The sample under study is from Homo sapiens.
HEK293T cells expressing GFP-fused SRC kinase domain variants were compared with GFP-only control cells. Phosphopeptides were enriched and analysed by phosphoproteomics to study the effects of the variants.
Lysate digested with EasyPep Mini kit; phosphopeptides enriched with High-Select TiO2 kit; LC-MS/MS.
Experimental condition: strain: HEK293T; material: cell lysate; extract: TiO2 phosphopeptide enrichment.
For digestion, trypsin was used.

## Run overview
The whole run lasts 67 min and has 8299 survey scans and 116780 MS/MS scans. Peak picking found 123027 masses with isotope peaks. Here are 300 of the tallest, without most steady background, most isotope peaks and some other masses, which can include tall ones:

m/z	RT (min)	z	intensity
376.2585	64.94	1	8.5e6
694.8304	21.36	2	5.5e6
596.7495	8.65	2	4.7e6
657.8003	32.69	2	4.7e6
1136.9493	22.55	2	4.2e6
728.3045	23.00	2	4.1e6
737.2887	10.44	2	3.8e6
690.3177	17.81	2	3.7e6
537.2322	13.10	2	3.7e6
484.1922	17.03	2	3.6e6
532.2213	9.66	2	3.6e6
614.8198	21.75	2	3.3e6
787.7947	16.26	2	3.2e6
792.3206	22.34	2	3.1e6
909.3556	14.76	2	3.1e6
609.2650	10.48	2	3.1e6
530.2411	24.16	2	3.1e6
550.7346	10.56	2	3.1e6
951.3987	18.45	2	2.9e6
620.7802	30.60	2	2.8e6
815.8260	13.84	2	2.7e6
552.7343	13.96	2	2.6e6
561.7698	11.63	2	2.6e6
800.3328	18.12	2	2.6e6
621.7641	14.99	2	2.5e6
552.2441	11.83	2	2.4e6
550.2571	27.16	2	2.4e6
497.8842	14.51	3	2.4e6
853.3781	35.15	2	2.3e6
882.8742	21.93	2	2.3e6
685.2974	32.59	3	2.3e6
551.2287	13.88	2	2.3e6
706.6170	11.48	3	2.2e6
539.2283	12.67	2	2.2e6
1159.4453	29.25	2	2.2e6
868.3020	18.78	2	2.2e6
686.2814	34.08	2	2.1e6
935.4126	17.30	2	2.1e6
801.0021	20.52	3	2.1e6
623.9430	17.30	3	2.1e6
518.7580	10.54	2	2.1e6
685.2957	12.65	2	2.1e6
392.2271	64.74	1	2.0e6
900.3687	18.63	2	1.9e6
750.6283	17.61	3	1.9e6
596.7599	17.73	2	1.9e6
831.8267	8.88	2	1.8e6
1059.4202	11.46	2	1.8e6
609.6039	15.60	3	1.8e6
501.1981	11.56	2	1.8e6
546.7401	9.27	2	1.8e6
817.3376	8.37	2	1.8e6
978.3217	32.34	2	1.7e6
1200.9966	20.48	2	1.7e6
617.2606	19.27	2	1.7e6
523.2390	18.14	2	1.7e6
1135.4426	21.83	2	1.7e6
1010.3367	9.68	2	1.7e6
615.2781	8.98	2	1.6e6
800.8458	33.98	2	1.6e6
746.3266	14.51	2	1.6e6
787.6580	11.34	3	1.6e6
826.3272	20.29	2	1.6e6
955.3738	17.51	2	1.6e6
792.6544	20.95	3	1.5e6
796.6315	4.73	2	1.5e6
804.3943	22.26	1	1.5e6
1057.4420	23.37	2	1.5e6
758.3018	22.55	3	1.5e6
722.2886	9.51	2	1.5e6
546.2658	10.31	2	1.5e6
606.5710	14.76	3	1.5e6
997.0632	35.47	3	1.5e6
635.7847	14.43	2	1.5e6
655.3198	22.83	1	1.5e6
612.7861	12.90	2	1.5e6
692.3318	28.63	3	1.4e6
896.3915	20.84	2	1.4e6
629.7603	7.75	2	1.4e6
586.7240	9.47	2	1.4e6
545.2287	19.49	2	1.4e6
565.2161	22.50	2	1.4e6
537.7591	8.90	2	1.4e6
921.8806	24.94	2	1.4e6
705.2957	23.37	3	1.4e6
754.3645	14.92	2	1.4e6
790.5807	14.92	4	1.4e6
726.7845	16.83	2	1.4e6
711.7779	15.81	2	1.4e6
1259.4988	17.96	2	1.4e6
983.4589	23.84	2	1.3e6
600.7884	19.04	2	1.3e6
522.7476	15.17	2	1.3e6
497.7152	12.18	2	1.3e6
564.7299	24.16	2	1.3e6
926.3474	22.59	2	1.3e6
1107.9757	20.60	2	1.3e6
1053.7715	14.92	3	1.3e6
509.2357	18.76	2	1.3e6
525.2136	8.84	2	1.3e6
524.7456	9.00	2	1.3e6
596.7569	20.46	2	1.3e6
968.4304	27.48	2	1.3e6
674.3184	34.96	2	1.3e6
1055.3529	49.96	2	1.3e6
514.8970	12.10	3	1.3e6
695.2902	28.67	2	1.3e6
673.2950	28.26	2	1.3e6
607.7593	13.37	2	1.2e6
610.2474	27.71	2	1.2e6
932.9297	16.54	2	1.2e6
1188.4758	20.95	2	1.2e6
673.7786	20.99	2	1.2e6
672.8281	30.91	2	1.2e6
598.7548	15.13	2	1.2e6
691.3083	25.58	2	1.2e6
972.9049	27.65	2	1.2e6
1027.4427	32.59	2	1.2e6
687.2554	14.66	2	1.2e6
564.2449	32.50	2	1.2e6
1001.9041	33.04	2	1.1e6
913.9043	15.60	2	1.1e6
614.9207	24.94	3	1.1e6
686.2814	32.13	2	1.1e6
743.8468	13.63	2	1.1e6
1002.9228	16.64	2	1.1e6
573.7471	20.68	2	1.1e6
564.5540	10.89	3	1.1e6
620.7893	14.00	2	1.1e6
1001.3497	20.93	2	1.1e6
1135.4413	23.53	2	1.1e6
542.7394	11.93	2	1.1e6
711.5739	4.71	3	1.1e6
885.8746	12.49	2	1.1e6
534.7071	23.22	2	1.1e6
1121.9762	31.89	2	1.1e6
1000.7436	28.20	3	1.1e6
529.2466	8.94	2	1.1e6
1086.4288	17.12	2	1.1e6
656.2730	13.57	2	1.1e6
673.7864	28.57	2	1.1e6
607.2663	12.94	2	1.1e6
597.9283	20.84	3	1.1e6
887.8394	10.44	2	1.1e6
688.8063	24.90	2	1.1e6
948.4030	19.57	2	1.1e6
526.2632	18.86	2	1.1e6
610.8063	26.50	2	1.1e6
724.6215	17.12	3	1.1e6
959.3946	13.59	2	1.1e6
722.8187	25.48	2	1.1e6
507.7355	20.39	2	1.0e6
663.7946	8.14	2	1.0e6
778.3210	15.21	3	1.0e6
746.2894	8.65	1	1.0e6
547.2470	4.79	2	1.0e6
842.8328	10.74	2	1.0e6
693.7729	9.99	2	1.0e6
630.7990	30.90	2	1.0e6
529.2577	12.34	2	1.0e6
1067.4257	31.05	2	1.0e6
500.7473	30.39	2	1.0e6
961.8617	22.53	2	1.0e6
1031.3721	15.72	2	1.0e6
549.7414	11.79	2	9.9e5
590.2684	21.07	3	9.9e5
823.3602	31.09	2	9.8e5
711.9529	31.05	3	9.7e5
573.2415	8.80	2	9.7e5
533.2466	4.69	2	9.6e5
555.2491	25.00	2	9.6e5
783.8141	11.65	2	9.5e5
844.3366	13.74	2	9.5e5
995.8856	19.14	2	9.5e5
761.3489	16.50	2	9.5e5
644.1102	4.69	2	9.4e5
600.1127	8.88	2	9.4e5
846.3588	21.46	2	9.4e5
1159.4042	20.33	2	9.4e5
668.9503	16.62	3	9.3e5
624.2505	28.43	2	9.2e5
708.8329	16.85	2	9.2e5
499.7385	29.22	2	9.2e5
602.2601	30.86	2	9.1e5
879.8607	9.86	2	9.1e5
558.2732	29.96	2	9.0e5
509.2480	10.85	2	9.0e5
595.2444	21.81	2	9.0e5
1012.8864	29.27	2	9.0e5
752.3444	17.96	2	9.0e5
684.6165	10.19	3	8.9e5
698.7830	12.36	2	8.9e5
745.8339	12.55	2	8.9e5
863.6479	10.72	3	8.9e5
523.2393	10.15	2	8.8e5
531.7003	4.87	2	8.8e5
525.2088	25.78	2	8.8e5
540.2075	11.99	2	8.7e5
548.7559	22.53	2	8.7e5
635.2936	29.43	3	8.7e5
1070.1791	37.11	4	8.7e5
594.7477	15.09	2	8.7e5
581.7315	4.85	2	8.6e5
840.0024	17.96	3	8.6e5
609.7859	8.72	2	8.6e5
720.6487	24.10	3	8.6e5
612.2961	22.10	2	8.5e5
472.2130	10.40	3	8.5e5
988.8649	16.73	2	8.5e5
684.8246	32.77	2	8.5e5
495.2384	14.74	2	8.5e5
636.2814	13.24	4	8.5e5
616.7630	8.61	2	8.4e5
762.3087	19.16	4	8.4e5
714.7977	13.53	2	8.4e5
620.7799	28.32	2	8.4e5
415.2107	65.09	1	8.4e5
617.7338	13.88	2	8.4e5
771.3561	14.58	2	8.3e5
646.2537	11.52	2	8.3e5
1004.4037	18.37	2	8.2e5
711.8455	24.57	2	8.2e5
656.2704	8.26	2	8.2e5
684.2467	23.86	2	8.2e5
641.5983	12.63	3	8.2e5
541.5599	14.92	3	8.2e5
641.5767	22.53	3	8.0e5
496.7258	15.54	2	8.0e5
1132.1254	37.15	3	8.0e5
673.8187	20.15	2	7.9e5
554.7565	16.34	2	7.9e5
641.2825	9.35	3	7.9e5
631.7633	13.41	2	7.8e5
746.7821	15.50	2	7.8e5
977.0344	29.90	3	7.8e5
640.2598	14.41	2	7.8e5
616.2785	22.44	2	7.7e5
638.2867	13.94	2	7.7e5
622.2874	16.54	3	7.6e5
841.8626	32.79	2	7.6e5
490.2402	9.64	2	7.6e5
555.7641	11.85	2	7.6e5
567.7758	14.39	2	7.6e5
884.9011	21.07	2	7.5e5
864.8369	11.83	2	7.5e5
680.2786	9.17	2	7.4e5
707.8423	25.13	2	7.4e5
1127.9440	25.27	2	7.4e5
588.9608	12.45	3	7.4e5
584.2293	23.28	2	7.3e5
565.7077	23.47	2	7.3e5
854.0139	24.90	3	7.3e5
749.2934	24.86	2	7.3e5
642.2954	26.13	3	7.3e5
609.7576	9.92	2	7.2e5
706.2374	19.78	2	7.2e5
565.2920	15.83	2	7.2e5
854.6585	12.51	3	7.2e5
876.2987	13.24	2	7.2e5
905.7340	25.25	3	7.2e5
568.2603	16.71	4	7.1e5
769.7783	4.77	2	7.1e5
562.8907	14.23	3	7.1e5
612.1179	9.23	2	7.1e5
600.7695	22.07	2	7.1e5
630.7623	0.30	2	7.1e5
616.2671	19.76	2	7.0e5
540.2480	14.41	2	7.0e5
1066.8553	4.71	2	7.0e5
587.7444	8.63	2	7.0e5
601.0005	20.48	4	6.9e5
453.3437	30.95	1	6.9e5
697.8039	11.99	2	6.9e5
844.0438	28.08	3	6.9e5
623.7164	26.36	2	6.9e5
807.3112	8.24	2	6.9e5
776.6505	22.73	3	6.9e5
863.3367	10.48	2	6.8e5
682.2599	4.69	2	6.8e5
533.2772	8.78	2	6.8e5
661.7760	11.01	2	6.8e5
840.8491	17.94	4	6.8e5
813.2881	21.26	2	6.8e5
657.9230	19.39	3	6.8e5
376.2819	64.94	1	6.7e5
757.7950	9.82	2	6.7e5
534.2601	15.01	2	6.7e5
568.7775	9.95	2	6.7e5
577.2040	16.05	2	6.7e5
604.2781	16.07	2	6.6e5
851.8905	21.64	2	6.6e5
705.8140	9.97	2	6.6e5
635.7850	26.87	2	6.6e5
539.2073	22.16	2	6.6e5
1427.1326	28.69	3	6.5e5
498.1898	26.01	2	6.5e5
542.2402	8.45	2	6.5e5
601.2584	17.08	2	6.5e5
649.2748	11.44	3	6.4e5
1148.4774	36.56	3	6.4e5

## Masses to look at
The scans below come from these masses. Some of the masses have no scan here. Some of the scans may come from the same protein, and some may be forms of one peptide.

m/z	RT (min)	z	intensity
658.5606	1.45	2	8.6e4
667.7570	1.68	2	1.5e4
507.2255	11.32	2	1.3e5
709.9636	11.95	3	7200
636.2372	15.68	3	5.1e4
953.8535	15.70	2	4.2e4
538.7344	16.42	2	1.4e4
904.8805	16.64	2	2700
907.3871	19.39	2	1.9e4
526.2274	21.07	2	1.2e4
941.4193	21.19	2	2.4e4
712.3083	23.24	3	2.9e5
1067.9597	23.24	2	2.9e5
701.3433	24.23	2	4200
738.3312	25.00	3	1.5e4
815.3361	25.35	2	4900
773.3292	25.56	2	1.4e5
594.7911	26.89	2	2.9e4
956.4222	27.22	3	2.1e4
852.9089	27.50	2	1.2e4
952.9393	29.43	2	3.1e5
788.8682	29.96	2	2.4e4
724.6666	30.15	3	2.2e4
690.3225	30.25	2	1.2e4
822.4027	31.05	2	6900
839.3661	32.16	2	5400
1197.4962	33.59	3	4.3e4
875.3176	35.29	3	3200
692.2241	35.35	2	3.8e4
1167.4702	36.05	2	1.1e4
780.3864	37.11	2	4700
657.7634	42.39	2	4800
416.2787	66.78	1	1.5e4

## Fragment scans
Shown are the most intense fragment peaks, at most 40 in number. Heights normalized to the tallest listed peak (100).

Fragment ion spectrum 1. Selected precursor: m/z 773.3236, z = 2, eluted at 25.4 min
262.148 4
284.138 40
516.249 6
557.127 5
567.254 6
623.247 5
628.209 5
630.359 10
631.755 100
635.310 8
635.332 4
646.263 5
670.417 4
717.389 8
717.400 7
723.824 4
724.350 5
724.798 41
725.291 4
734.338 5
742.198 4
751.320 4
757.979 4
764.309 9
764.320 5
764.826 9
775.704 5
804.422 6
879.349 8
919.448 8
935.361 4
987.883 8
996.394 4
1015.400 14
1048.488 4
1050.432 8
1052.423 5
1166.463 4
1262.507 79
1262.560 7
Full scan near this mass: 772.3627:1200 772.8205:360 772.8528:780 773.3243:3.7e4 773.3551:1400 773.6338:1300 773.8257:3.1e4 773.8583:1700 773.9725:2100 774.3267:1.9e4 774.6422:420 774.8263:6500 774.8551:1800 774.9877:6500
Annotation: {"262.148": "y2", "284.138": "b2", "567.254": "b5", "623.247": "y12-NH3++", "631.755": "y12++", "635.310": "y7", "724.798": "y13++", "764.320": "p-H2O++", "764.826": "p-H2O++ iso1", "1050.432": "y10", "1262.507": "y12"}
Best candidate: PWPDATY[+79.9663]GTGSASR [leaning]

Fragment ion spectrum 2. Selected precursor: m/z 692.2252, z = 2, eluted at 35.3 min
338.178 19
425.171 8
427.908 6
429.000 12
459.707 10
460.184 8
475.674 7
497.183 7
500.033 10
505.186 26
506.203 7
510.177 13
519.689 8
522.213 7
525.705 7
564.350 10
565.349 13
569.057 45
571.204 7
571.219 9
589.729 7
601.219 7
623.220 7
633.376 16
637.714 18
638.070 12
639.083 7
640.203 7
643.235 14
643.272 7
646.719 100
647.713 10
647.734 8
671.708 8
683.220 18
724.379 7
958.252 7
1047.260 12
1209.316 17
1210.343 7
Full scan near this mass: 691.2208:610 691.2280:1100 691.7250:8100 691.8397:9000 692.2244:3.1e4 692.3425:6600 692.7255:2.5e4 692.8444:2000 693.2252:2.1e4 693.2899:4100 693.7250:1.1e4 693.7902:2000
Annotation: no assignments
Best candidate: not identified

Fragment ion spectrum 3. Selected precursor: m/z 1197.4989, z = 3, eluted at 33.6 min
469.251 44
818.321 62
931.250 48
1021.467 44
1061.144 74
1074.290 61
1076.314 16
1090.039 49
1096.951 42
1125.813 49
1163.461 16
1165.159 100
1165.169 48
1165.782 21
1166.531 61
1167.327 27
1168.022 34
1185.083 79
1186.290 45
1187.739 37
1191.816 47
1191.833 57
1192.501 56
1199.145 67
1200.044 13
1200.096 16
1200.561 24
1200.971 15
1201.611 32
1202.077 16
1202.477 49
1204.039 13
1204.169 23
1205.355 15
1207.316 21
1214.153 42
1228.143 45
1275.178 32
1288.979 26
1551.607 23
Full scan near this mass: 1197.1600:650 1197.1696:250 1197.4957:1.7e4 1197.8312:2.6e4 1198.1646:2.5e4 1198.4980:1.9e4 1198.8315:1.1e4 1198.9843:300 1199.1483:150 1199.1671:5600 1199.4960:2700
Annotation: no assignments
Best candidate: not identified

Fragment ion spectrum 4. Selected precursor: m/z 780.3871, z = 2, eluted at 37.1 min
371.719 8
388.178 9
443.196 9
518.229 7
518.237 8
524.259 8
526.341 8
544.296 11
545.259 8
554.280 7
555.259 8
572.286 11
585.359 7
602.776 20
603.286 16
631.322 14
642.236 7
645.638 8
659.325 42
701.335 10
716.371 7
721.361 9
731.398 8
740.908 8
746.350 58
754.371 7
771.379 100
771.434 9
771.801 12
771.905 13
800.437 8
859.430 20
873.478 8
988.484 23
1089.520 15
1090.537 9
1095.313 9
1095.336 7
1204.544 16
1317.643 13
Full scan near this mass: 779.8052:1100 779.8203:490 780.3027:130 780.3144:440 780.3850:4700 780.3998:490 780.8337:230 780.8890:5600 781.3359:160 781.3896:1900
Annotation: {"518.237": "y3", "544.296": "a5", "545.259": "y8++", "554.280": "b5-H2O", "572.286": "b5", "602.776": "y9++", "631.322": "y4", "659.325": "y10++", "701.335": "b6", "731.398": "p-H3PO4++", "746.350": "y5", "771.379": "p-H2O++", "859.430": "y6", "988.484": "y7", "1089.520": "y8", "1204.544": "y9", "1317.643": "y10"}
Best candidate: ELLDTELDLY[+79.9663]KK [confident]

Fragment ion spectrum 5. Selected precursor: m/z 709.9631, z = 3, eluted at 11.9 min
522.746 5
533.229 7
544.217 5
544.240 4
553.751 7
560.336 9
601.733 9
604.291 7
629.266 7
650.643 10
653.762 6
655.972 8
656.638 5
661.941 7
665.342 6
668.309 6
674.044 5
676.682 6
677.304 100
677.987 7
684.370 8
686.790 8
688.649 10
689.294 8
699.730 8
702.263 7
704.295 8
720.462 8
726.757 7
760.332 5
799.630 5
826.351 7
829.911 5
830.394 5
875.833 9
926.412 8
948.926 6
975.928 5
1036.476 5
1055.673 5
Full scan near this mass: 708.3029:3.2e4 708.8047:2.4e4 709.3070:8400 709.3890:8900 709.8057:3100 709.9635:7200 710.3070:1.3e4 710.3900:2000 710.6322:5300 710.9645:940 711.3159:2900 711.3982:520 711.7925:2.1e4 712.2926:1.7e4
Annotation: {"544.217": "y4", "601.733": "b10++", "677.304": "p-H3PO4+++", "704.295": "p-NH3+++", "760.332": "b7", "826.351": "y13-H3PO4++", "926.412": "y7"}
Best candidate: HGLAHDEM[+15.9949]KS[+79.9663]PREPGY[+79.9663]K [fairly confident]

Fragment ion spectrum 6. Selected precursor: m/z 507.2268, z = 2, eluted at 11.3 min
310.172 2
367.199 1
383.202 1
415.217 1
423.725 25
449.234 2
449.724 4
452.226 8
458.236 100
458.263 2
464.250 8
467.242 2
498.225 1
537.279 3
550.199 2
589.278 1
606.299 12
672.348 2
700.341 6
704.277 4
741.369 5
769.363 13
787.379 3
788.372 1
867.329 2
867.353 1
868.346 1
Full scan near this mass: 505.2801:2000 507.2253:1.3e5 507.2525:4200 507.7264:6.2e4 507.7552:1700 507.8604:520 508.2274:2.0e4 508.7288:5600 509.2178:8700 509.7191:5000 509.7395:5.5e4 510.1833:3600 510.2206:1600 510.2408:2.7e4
Annotation: {"310.172": "y2", "367.199": "y3", "383.202": "PRE internal", "415.217": "y7-NH3++", "423.725": "y7++", "452.226": "b4-H3PO4", "458.236": "p-H3PO4++", "464.250": "y4", "498.225": "p-H2O++", "537.279": "PREPG internal", "550.199": "b4", "606.299": "b6-H3PO4", "700.341": "PREPGY internal", "704.277": "b6", "769.363": "b7-H3PO4", "867.329": "b7"}
Best candidate: S[+79.9663]PREPGYK [confident]

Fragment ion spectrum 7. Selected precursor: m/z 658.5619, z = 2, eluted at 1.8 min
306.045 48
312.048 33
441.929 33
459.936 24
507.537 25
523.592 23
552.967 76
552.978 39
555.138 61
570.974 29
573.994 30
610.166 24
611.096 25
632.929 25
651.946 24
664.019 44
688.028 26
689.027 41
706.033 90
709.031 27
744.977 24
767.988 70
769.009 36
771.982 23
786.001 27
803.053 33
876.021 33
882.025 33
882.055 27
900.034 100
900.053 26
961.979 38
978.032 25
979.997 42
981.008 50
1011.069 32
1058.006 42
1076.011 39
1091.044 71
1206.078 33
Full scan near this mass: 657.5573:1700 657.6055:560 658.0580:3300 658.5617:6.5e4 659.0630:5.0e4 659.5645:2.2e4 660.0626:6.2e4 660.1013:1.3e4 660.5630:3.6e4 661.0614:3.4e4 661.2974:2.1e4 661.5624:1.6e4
Annotation: no assignments
Best candidate: not identified

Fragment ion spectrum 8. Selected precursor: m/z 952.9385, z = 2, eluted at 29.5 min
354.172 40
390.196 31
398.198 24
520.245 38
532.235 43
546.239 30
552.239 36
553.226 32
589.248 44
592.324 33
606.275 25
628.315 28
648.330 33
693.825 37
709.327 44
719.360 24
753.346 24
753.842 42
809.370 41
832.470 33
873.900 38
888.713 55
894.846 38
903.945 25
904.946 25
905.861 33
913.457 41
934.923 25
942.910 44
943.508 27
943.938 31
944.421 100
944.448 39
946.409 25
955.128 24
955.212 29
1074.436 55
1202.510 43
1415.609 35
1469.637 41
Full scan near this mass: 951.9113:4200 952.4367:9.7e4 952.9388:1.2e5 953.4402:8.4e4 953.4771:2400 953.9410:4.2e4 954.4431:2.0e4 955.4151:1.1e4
Annotation: {"390.196": "y3", "589.248": "y5-NH3", "606.275": "y5", "693.825": "b12++", "719.360": "y6", "873.900": "y14++", "903.945": "p-H3PO4++", "943.938": "p-H2O++", "944.421": "p-NH3++", "944.448": "y8-NH3"}
Best candidate: SALES[+79.9663]GRYELLSEENK [tentative]; or S[+79.9663]ALESGRYELLSEENK [doubtful]; or SALESGRY[+79.9663]ELLSEENK [doubtful]
Localization is not certain.

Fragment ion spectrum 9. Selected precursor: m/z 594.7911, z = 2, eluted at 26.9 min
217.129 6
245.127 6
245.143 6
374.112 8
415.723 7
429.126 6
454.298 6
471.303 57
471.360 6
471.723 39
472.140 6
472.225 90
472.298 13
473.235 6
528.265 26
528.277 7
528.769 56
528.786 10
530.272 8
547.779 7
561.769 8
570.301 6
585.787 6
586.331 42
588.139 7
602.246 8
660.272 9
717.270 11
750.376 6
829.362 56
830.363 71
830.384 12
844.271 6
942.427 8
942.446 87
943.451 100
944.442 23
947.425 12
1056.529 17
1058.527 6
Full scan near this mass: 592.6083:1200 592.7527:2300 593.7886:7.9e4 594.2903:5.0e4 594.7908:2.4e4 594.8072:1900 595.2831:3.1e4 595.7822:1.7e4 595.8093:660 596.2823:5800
Annotation: no assignments
Best candidate: no reliable match

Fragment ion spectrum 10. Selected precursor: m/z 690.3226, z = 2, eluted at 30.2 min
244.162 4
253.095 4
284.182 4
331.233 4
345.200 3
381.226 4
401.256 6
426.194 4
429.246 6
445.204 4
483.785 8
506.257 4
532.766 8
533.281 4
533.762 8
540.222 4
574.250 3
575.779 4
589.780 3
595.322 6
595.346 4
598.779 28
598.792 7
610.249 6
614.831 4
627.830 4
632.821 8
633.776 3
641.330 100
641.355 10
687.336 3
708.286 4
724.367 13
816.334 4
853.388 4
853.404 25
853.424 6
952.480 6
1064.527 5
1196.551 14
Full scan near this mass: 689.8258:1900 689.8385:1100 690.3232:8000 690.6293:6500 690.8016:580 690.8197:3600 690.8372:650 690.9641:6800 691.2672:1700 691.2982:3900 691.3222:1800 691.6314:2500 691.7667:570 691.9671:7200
Annotation: {"244.162": "y2", "253.095": "a2", "381.226": "y3", "429.246": "b4-H3PO4", "595.322": "y5", "633.776": "y10++", "641.330": "p-H3PO4++", "687.336": "b6-H3PO4", "724.367": "y6", "853.404": "y7", "952.480": "y8"}
Best candidate: IS[+79.9663]FVEEDVHPK [fairly confident]

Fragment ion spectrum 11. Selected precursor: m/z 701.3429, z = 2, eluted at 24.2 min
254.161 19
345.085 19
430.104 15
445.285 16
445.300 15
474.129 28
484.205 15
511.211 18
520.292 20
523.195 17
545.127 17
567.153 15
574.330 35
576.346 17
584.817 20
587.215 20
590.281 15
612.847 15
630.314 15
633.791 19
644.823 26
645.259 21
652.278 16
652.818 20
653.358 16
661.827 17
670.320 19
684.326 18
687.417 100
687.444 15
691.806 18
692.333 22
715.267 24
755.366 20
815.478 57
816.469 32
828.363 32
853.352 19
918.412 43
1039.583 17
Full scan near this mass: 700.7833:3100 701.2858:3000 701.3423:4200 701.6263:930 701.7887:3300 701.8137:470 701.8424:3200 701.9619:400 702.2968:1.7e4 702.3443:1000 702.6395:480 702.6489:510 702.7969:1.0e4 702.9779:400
Annotation: {"345.085": "b2", "445.285": "y4", "474.129": "b3", "520.292": "y9-H2O++", "574.330": "y5", "587.215": "b4", "687.417": "y6", "692.333": "p-H2O++", "715.267": "b5", "815.478": "y7", "828.363": "b6", "1039.583": "y9-H2O"}
Best candidate: Y[+79.9663]TELQLEAAKR [confident]

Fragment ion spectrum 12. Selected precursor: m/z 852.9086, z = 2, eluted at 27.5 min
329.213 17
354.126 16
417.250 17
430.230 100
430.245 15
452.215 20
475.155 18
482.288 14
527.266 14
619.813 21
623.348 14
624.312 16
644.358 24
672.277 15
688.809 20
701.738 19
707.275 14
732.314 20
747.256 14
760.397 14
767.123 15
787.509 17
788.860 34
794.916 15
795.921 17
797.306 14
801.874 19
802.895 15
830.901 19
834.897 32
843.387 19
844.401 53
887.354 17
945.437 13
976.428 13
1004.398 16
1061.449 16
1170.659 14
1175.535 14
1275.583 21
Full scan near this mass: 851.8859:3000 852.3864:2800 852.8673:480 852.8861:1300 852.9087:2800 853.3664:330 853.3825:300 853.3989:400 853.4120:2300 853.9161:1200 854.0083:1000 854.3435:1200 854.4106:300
Annotation: {"329.213": "b3", "430.230": "y4", "644.358": "y6", "688.809": "y12++", "732.314": "y13++", "788.860": "y14++", "844.401": "p-NH3++", "1061.449": "b9", "1275.583": "b11"}
Best candidate: KLSSTSVY[+79.9663]DLTPGEK [tentative]; or KLSSTS[+79.9663]VYDLTPGEK [doubtful]; or KLSS[+79.9663]TSVYDLTPGEK [doubtful]; or KLSST[+79.9663]SVYDLTPGEK [doubtful]
Localization is not certain.

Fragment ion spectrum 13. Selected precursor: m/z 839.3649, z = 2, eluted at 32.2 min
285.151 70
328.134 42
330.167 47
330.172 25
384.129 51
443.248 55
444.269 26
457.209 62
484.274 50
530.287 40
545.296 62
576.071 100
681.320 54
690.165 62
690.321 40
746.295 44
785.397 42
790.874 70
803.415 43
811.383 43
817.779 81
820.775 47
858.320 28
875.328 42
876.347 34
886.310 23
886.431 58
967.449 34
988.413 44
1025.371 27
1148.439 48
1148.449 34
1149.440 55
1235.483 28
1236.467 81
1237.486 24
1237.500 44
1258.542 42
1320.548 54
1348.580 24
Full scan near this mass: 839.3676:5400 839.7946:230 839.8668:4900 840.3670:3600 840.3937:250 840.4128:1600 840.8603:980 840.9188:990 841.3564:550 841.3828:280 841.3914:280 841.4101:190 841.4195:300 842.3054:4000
Annotation: {"330.167": "b3", "443.248": "b4", "530.287": "b5", "690.321": "b6", "746.295": "y6", "785.397": "b7-H2O", "858.320": "y7-NH3", "875.328": "y7", "988.413": "y8", "1148.449": "y9", "1235.483": "y10", "1348.580": "y11"}
Best candidate: SELISC[+57.0215]IENGNY[+79.9663]AK [fairly confident]

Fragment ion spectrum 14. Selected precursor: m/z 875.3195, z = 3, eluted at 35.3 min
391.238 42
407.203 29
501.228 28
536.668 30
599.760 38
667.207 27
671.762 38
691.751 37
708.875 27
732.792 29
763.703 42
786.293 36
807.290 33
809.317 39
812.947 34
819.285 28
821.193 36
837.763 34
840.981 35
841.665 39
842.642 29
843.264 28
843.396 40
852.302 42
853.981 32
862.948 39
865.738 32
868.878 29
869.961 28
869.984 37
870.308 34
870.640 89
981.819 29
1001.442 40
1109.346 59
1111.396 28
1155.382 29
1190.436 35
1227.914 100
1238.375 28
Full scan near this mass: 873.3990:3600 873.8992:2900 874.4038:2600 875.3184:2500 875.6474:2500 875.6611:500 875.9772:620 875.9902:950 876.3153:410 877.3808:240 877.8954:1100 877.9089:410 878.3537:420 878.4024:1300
Annotation: {"391.238": "y3", "501.228": "y8++", "809.317": "y14-NH3++", "842.642": "p-H3PO4+++", "1001.442": "y8", "1155.382": "y18++", "1190.436": "b21-H3PO4++"}
Best candidate: AVSGY[+79.9663]QS[+79.9663]HDDSSDNSEC[+57.0215]SFPFK [doubtful]; or AVSGY[+79.9663]QSHDDS[+79.9663]SDNSEC[+57.0215]SFPFK [doubtful]; or AVSGYQS[+79.9663]HDDSS[+79.9663]DNSEC[+57.0215]SFPFK [doubtful]; or AVSGYQS[+79.9663]HDDS[+79.9663]SDNSEC[+57.0215]SFPFK [doubtful]
Localization is not certain.

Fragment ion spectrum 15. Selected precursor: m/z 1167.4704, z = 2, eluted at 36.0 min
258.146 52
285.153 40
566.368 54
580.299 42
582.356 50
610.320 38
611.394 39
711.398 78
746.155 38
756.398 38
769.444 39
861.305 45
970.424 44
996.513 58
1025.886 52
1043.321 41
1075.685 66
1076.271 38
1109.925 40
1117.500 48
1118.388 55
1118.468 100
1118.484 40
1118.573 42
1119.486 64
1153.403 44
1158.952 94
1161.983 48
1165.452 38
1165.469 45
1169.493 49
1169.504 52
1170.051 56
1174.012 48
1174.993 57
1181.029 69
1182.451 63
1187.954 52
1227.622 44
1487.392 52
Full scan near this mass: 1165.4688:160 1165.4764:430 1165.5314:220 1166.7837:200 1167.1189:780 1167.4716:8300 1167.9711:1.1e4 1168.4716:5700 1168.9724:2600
Annotation: {"258.146": "y2-H2O", "285.153": "b3", "582.356": "b6", "711.398": "b7", "996.513": "b11-NH3", "1043.321": "y9-CH4SO", "1118.484": "p-H3PO4++", "1158.952": "p-NH3++", "1227.622": "b13"}
Best candidate: NGILAIEGTGSDVDDDM[+15.9949]S[+79.9663]GDEK [tentative]; or NGILAIEGTGS[+79.9663]DVDDDM[+15.9949]SGDEK [doubtful]
Localization is not certain.

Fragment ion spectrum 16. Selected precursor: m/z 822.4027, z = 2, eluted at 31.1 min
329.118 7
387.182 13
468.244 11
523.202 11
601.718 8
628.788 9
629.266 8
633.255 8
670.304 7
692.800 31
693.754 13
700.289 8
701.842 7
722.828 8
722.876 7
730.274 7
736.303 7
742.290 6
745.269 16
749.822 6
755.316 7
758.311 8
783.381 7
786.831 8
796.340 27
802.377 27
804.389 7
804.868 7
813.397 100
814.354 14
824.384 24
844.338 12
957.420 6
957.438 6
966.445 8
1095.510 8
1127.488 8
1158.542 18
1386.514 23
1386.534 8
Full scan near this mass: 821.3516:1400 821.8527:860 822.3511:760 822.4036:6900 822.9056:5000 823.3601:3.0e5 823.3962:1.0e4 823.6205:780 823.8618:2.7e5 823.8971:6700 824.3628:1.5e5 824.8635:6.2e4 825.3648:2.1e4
Annotation: {"468.244": "b4-H2O", "628.788": "y10-NH3++", "692.800": "b11++", "813.397": "p-H2O++", "1158.542": "y9"}
Best candidate: ELKDPDQLY[+79.9663]TTLK [tentative]

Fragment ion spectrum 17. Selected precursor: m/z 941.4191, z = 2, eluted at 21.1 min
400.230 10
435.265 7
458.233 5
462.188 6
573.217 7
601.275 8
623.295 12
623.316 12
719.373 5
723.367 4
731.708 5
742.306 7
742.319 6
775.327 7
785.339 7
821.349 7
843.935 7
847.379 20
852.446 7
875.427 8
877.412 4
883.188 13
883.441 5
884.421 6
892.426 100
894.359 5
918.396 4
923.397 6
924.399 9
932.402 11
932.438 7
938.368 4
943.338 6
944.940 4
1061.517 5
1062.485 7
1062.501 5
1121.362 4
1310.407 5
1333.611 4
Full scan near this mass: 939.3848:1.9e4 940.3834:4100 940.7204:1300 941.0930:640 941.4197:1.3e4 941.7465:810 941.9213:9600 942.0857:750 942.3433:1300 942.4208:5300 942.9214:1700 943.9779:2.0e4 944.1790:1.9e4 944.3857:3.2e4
Annotation: {"400.230": "y3", "623.295": "y11++", "723.367": "b8-H3PO4", "742.306": "y13++", "821.349": "b8", "847.379": "y15++", "877.412": "y7", "892.426": "p-H3PO4++", "918.396": "b9", "932.402": "p-H2O++", "1061.517": "b12-H3PO4"}
Best candidate: STPLAS[+79.9663]PSPSPGRS[+79.9663]PQR [leaning]; or STPLASPS[+79.9663]PSPGRS[+79.9663]PQR [doubtful]; or STPLAS[+79.9663]PSPS[+79.9663]PGRSPQR [doubtful]
Localization is not certain.

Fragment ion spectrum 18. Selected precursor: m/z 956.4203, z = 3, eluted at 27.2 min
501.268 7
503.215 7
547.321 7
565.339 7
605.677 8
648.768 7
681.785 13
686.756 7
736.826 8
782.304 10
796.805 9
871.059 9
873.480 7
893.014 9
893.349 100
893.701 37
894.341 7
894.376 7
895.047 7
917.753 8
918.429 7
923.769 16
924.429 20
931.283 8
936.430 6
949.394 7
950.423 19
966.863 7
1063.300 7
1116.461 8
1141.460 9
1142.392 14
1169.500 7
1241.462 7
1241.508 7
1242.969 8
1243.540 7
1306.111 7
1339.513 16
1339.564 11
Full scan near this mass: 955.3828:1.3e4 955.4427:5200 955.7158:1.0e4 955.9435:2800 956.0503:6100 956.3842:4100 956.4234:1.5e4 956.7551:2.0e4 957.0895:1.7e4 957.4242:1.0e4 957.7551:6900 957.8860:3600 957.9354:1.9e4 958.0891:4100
Annotation: {"923.769": "p-H3PO4+++", "936.430": "b9-H3PO4", "950.423": "p-H2O+++", "1169.500": "y20++"}
Best candidate: EEASLLSHS[+79.9663]PGTSNQSQPC[+57.0215]S[+79.9663]PKPIR [doubtful]; or EEASLLS[+79.9663]HSPGTSNQSQPC[+57.0215]S[+79.9663]PKPIR [doubtful]; or EEASLLSHSPGTSNQS[+79.9663]QPC[+57.0215]S[+79.9663]PKPIR [doubtful]
Localization is not certain.

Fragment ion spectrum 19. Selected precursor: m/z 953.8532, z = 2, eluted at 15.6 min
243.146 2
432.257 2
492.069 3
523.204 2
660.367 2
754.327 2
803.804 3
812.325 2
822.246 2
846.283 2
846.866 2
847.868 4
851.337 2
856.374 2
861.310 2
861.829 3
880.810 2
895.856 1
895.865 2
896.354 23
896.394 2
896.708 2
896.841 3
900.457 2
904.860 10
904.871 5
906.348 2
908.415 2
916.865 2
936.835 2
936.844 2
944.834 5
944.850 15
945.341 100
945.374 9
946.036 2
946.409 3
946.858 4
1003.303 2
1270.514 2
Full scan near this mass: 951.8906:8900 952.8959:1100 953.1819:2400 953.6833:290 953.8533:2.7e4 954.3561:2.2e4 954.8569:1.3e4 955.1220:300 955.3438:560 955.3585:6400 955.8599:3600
Annotation: {"432.257": "y3", "660.367": "y5", "812.325": "y13-H3PO4++", "822.246": "b7", "861.310": "y13++", "904.860": "p-H3PO4++", "944.850": "p-H2O++", "945.341": "p-NH3++"}
Best candidate: QGPPC[+57.0215]S[+79.9663]DS[+79.9663]EEEVERK [fairly confident]

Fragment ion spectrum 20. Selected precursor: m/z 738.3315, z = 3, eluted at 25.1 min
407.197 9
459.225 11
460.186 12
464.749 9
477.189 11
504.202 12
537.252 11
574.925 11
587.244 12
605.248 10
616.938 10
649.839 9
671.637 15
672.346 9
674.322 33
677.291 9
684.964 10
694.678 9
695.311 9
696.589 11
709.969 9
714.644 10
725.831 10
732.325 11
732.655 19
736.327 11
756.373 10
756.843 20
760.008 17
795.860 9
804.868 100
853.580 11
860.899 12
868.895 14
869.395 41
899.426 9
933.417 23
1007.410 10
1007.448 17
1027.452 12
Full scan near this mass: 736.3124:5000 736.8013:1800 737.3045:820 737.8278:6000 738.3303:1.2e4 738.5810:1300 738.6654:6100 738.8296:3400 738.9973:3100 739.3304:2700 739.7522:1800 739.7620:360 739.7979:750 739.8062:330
Annotation: {"477.189": "b4", "587.244": "b5-H2O", "605.248": "b5", "671.637": "y17+++", "695.311": "y18+++", "732.325": "p-H2O+++", "732.655": "p-NH3+++", "795.860": "y14-H2O++", "804.868": "y14++", "868.895": "y15++", "933.417": "y16++", "1007.448": "y8"}
Best candidate: EAFEQPQTSSTPPRDLDS[+79.9663]K [tentative]

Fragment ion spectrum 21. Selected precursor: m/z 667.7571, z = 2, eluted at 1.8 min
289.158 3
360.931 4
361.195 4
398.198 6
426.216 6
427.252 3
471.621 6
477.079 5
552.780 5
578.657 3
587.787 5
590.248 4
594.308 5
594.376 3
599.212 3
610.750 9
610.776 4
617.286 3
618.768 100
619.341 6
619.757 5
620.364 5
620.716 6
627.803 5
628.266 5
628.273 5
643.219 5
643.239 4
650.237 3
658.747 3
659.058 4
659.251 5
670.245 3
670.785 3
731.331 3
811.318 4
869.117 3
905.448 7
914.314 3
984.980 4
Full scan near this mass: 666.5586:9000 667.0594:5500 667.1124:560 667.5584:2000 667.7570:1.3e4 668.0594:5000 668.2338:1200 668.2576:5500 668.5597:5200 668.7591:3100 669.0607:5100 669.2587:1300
Annotation: {"289.158": "y2", "426.216": "y3", "594.308": "y5", "618.768": "p-H3PO4++", "643.219": "b5-H3PO4", "658.747": "p-H2O++", "659.251": "p-NH3++", "811.318": "b7-H3PO4"}
Best candidate: SRSY[+79.9663]S[+79.9663]PAHNR [tentative]; or S[+79.9663]RSYS[+79.9663]PAHNR [doubtful]; or SRS[+79.9663]YS[+79.9663]PAHNR [doubtful]; or SRS[+79.9663]Y[+79.9663]SPAHNR [doubtful]
Localization is not certain.

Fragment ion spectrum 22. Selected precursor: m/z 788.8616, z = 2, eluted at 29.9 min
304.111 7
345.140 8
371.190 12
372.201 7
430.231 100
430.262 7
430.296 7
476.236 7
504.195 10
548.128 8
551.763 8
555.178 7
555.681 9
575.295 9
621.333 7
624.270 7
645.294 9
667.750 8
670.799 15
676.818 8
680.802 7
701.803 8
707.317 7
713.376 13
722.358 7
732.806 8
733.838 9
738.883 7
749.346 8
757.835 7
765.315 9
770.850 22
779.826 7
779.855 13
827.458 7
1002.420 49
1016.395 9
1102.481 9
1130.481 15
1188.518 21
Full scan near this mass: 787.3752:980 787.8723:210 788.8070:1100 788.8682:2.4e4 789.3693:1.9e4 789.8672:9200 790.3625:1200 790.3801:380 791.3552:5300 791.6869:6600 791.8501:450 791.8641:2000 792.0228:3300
Annotation: {"371.190": "b4-H2O", "430.231": "y4", "476.236": "b5", "575.295": "b6", "645.294": "y11++", "779.855": "p-H2O++", "1002.420": "y8", "1188.518": "y10"}
Best candidate: LSSTSVY[+79.9663]DLTPGEK [fairly confident]

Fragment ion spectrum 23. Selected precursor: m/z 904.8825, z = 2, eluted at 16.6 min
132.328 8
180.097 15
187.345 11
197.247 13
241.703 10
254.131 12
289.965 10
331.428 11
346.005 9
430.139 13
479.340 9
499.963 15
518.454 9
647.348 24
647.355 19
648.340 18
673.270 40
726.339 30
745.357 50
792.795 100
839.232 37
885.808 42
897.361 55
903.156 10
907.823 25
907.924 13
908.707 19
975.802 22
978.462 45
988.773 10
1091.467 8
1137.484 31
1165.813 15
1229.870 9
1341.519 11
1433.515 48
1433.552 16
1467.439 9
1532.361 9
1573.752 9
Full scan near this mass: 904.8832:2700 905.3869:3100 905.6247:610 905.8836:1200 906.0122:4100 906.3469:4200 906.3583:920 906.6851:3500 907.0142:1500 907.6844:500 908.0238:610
Annotation: {"647.348": "y5", "745.357": "y6-NH3", "1137.484": "y9", "1433.552": "b11"}
Best candidate: ILDY[+79.9663]SC[+57.0215]SQDRDTQK [tentative]; or ILDYS[+79.9663]C[+57.0215]SQDRDTQK [doubtful]
Localization is not certain.

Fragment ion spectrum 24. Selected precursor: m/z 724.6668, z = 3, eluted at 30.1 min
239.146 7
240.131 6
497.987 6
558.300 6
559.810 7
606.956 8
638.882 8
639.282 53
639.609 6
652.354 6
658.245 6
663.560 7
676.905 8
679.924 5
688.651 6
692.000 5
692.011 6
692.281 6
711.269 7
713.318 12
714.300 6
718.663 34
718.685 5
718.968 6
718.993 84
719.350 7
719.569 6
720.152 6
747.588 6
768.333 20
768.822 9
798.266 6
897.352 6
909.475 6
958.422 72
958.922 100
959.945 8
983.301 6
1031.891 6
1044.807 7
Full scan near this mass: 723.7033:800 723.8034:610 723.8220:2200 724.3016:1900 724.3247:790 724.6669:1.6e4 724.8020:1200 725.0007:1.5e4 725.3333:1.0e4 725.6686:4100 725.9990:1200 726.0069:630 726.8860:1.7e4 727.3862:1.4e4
Annotation: {"239.146": "b2-H2O", "240.131": "b2-NH3", "559.810": "b10++", "639.282": "y15+++", "692.011": "p-H3PO4+++", "718.663": "p-H2O+++", "718.993": "p-NH3+++", "768.333": "y11++", "958.422": "y15++", "958.922": "y15++ iso1"}
Best candidate: QKPPADLRPDEEVFY[+79.9663]C[+57.0215]K [tentative]

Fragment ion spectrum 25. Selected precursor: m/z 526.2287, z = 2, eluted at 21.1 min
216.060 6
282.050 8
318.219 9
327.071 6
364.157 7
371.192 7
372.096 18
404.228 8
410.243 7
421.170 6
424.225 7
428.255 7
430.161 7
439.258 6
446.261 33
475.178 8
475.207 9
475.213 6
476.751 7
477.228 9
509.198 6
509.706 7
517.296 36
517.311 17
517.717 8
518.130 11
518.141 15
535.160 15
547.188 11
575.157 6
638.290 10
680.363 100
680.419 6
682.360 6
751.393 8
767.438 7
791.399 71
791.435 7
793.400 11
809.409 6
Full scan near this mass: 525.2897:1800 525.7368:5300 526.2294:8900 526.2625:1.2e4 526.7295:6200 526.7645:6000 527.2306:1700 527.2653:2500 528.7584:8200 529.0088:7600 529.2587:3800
Annotation: {"371.192": "AELG internal", "372.096": "b2", "428.255": "y4-H2O", "446.261": "y4", "517.296": "y5", "517.717": "p-NH3++", "518.130": "b3-NH3", "535.160": "b3", "680.363": "y6", "791.399": "y7-NH3"}
Best candidate: Y[+79.9663]QYAELGK [fairly confident]

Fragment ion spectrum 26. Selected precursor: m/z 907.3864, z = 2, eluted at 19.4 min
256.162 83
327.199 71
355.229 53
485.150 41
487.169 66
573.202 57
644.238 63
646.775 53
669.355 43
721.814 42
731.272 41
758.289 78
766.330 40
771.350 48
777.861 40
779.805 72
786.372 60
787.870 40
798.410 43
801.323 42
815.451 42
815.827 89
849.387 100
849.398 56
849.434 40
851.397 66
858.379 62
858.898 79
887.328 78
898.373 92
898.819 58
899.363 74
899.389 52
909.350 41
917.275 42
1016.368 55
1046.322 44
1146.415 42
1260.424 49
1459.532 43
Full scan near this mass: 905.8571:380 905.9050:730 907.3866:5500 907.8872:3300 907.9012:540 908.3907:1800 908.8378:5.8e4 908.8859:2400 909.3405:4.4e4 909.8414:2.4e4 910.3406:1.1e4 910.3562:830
Annotation: {"256.162": "b3", "355.229": "b4", "573.202": "y5", "644.238": "y6", "669.355": "b7", "758.289": "y7", "766.330": "y15-H3PO4++", "779.805": "y14++", "798.410": "b8", "858.379": "p-H3PO4++", "887.328": "y8", "898.373": "p-H2O++", "1016.368": "y9", "1260.424": "y11", "1459.532": "y13"}
Best candidate: LAAVAQDEEENASRS[+79.9663]SG [tentative]; or LAAVAQDEEENASRSS[+79.9663]G [tentative]; or LAAVAQDEEENAS[+79.9663]RSSG [doubtful]
Localization is not certain.

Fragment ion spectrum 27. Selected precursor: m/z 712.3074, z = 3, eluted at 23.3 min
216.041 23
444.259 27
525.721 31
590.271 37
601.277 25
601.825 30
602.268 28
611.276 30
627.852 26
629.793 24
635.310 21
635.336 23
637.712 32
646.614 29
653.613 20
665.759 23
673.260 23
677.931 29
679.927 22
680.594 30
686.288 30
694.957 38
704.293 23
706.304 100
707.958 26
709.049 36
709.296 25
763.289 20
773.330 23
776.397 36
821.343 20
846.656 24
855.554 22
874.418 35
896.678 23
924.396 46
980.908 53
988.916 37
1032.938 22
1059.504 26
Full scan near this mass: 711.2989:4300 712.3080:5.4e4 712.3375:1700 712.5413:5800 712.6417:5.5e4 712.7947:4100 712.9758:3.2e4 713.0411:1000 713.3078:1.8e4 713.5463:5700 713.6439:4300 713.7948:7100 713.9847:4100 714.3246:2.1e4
Annotation: {"216.041": "immonium Y(ph)", "525.721": "y10++", "590.271": "b6", "635.310": "y7", "706.304": "p-H2O+++", "773.330": "y14++", "821.343": "b15-NH3++", "924.396": "y17++", "980.908": "b19++", "988.916": "y18++"}
Best candidate: ASESSKPWPDATY[+79.9663]GTGSASR [fairly confident]; or ASESSKPWPDAT[+79.9663]YGTGSASR [doubtful]
Localization is not certain.

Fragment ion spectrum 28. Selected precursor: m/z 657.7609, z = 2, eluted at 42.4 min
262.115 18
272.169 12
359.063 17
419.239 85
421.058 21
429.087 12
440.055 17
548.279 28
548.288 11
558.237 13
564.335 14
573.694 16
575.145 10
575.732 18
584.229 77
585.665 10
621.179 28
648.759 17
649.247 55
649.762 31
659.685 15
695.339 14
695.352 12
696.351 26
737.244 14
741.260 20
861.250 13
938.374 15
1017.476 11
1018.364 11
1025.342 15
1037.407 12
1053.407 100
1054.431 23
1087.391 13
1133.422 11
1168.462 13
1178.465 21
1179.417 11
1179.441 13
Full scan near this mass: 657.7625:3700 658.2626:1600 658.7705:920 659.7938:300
Annotation: {"262.115": "b2", "272.169": "y2", "359.063": "DY[+79.9663] internal", "419.239": "y3", "548.279": "y4", "584.229": "y8++", "648.759": "p-H2O++", "649.247": "p-NH3++", "695.352": "y5", "938.374": "y6", "1025.342": "b7-H2O", "1053.407": "y7"}
Best candidate: FNDY[+79.9663]FEFPR [confident]

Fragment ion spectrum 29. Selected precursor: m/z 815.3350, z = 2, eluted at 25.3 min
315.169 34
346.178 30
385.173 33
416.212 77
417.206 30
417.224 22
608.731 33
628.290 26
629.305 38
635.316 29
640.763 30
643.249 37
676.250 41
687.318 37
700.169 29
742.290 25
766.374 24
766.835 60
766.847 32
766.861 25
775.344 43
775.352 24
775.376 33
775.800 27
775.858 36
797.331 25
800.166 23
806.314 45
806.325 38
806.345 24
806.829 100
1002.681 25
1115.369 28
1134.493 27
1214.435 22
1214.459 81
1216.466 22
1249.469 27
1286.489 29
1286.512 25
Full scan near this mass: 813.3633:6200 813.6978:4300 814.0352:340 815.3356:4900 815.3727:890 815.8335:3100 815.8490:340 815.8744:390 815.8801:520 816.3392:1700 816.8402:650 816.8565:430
Annotation: {"385.173": "SEAP internal", "416.212": "b4", "628.290": "b6", "643.249": "y9++", "742.290": "y11-H2O++", "806.325": "p-H2O++", "806.829": "p-NH3++", "1214.459": "y8"}
Best candidate: KSEAPDY[+79.9663]Y[+79.9663]EVIR [fairly confident]

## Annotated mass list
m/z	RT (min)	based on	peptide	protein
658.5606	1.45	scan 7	unlabelled	-
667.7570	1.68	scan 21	SRSY[+79.9663]S[+79.9663]PAHNR (only a guess)	THRAP3, if the peptide is right
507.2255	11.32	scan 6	S[+79.9663]PREPGYK	THRAP3
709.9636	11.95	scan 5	HGLAHDEM[+15.9949]KS[+79.9663]PREPGY[+79.9663]K	THRAP3
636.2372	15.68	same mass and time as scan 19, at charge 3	QGPPC[+57.0215]S[+79.9663]DS[+79.9663]EEEVERK	RRP8
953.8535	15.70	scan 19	QGPPC[+57.0215]S[+79.9663]DS[+79.9663]EEEVERK	RRP8
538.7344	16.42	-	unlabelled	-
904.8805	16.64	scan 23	ILDY[+79.9663]SC[+57.0215]SQDRDTQK (uncertain)	USP9X, if the peptide is right
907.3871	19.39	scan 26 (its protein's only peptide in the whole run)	LAAVAQDEEENASRS[+79.9663]SG (site uncertain)	RGPD5 (rests on one peptide)
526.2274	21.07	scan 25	Y[+79.9663]QYAELGK	USP9X (or a close relative)
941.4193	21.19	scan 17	STPLAS[+79.9663]PSPSPGRS[+79.9663]PQR (site uncertain)	AHCTF1
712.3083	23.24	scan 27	ASESSKPWPDATY[+79.9663]GTGSASR (site uncertain)	THRAP3
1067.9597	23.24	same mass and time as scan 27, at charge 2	ASESSKPWPDATY[+79.9663]GTGSASR (site uncertain)	THRAP3
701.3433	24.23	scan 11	Y[+79.9663]TELQLEAAKR	RBM26
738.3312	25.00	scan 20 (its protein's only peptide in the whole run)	EAFEQPQTSSTPPRDLDS[+79.9663]K (uncertain)	MAP2K6, if the peptide is right (rests on one peptide)
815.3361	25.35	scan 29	KSEAPDY[+79.9663]Y[+79.9663]EVIR	KAT2A
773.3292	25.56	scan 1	PWPDATY[+79.9663]GTGSASR (uncertain)	THRAP3, if the peptide is right
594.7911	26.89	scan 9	unlabelled	-
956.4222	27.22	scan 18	EEASLLSHS[+79.9663]PGTSNQSQPC[+57.0215]S[+79.9663]PKPIR (only a guess)	PCIF1, if the peptide is right
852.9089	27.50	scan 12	KLSSTSVY[+79.9663]DLTPGEK (site uncertain)	BAZ1A
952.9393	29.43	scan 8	SALES[+79.9663]GRYELLSEENK (site uncertain)	BAZ1A
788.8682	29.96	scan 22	LSSTSVY[+79.9663]DLTPGEK	BAZ1A
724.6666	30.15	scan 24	QKPPADLRPDEEVFY[+79.9663]C[+57.0215]K (uncertain)	BAZ1A, if the peptide is right
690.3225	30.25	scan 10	IS[+79.9663]FVEEDVHPK	AHCTF1
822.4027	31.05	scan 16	ELKDPDQLY[+79.9663]TTLK (uncertain)	KAT2A, if the peptide is right
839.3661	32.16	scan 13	SELISC[+57.0215]IENGNY[+79.9663]AK	BRD1
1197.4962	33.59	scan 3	unlabelled	-
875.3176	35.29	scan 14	AVSGY[+79.9663]QS[+79.9663]HDDSSDNSEC[+57.0215]SFPFK (only a guess)	ZMYM2, if the peptide is right
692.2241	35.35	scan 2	unlabelled	-
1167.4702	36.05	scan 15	NGILAIEGTGSDVDDDM[+15.9949]S[+79.9663]GDEK (uncertain)	USP9X, if the peptide is right
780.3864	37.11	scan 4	ELLDTELDLY[+79.9663]KK	RBM26
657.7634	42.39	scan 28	FNDY[+79.9663]FEFPR	USP9X (or a close relative)
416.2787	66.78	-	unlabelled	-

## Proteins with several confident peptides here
- Scans 4 and 11: 2 peptides of RNA-binding protein 26 (RBM26, Q5T8P6). These scans cover residues 813-824 and 838-848 of its 1007 residues.
- Scans 5, 6 and 27: 3 peptides of Thyroid hormone receptor-associated protein 3 (THRAP3, Q9Y2W1). These scans cover residues 216-235 and 689-705 of its 955 residues. Scans 1 and 21 may belong here too.
- Scans 8, 12 and 22: 3 peptides of Bromodomain adjacent to zinc finger domain protein 1A (BAZ1A, Q9NRL2). These scans cover residues 599-613 and 1008-1023 of its 1556 residues. Scan 24 may belong here too.
- Scans 10 and 17: 2 peptides of Protein ELYS (AHCTF1, Q8WYP5). These scans cover residues 1209-1225 and 1231-1241 of its 2266 residues.
- Scans 25 and 28: 2 peptides of Ubiquitin carboxyl-terminal hydrolase 9X (USP9X, Q93008). These scans cover residues 1812-1820 and 2220-2227 of its 2554 residues. Each could also come from a close relative. Scans 15 and 23 may belong here too.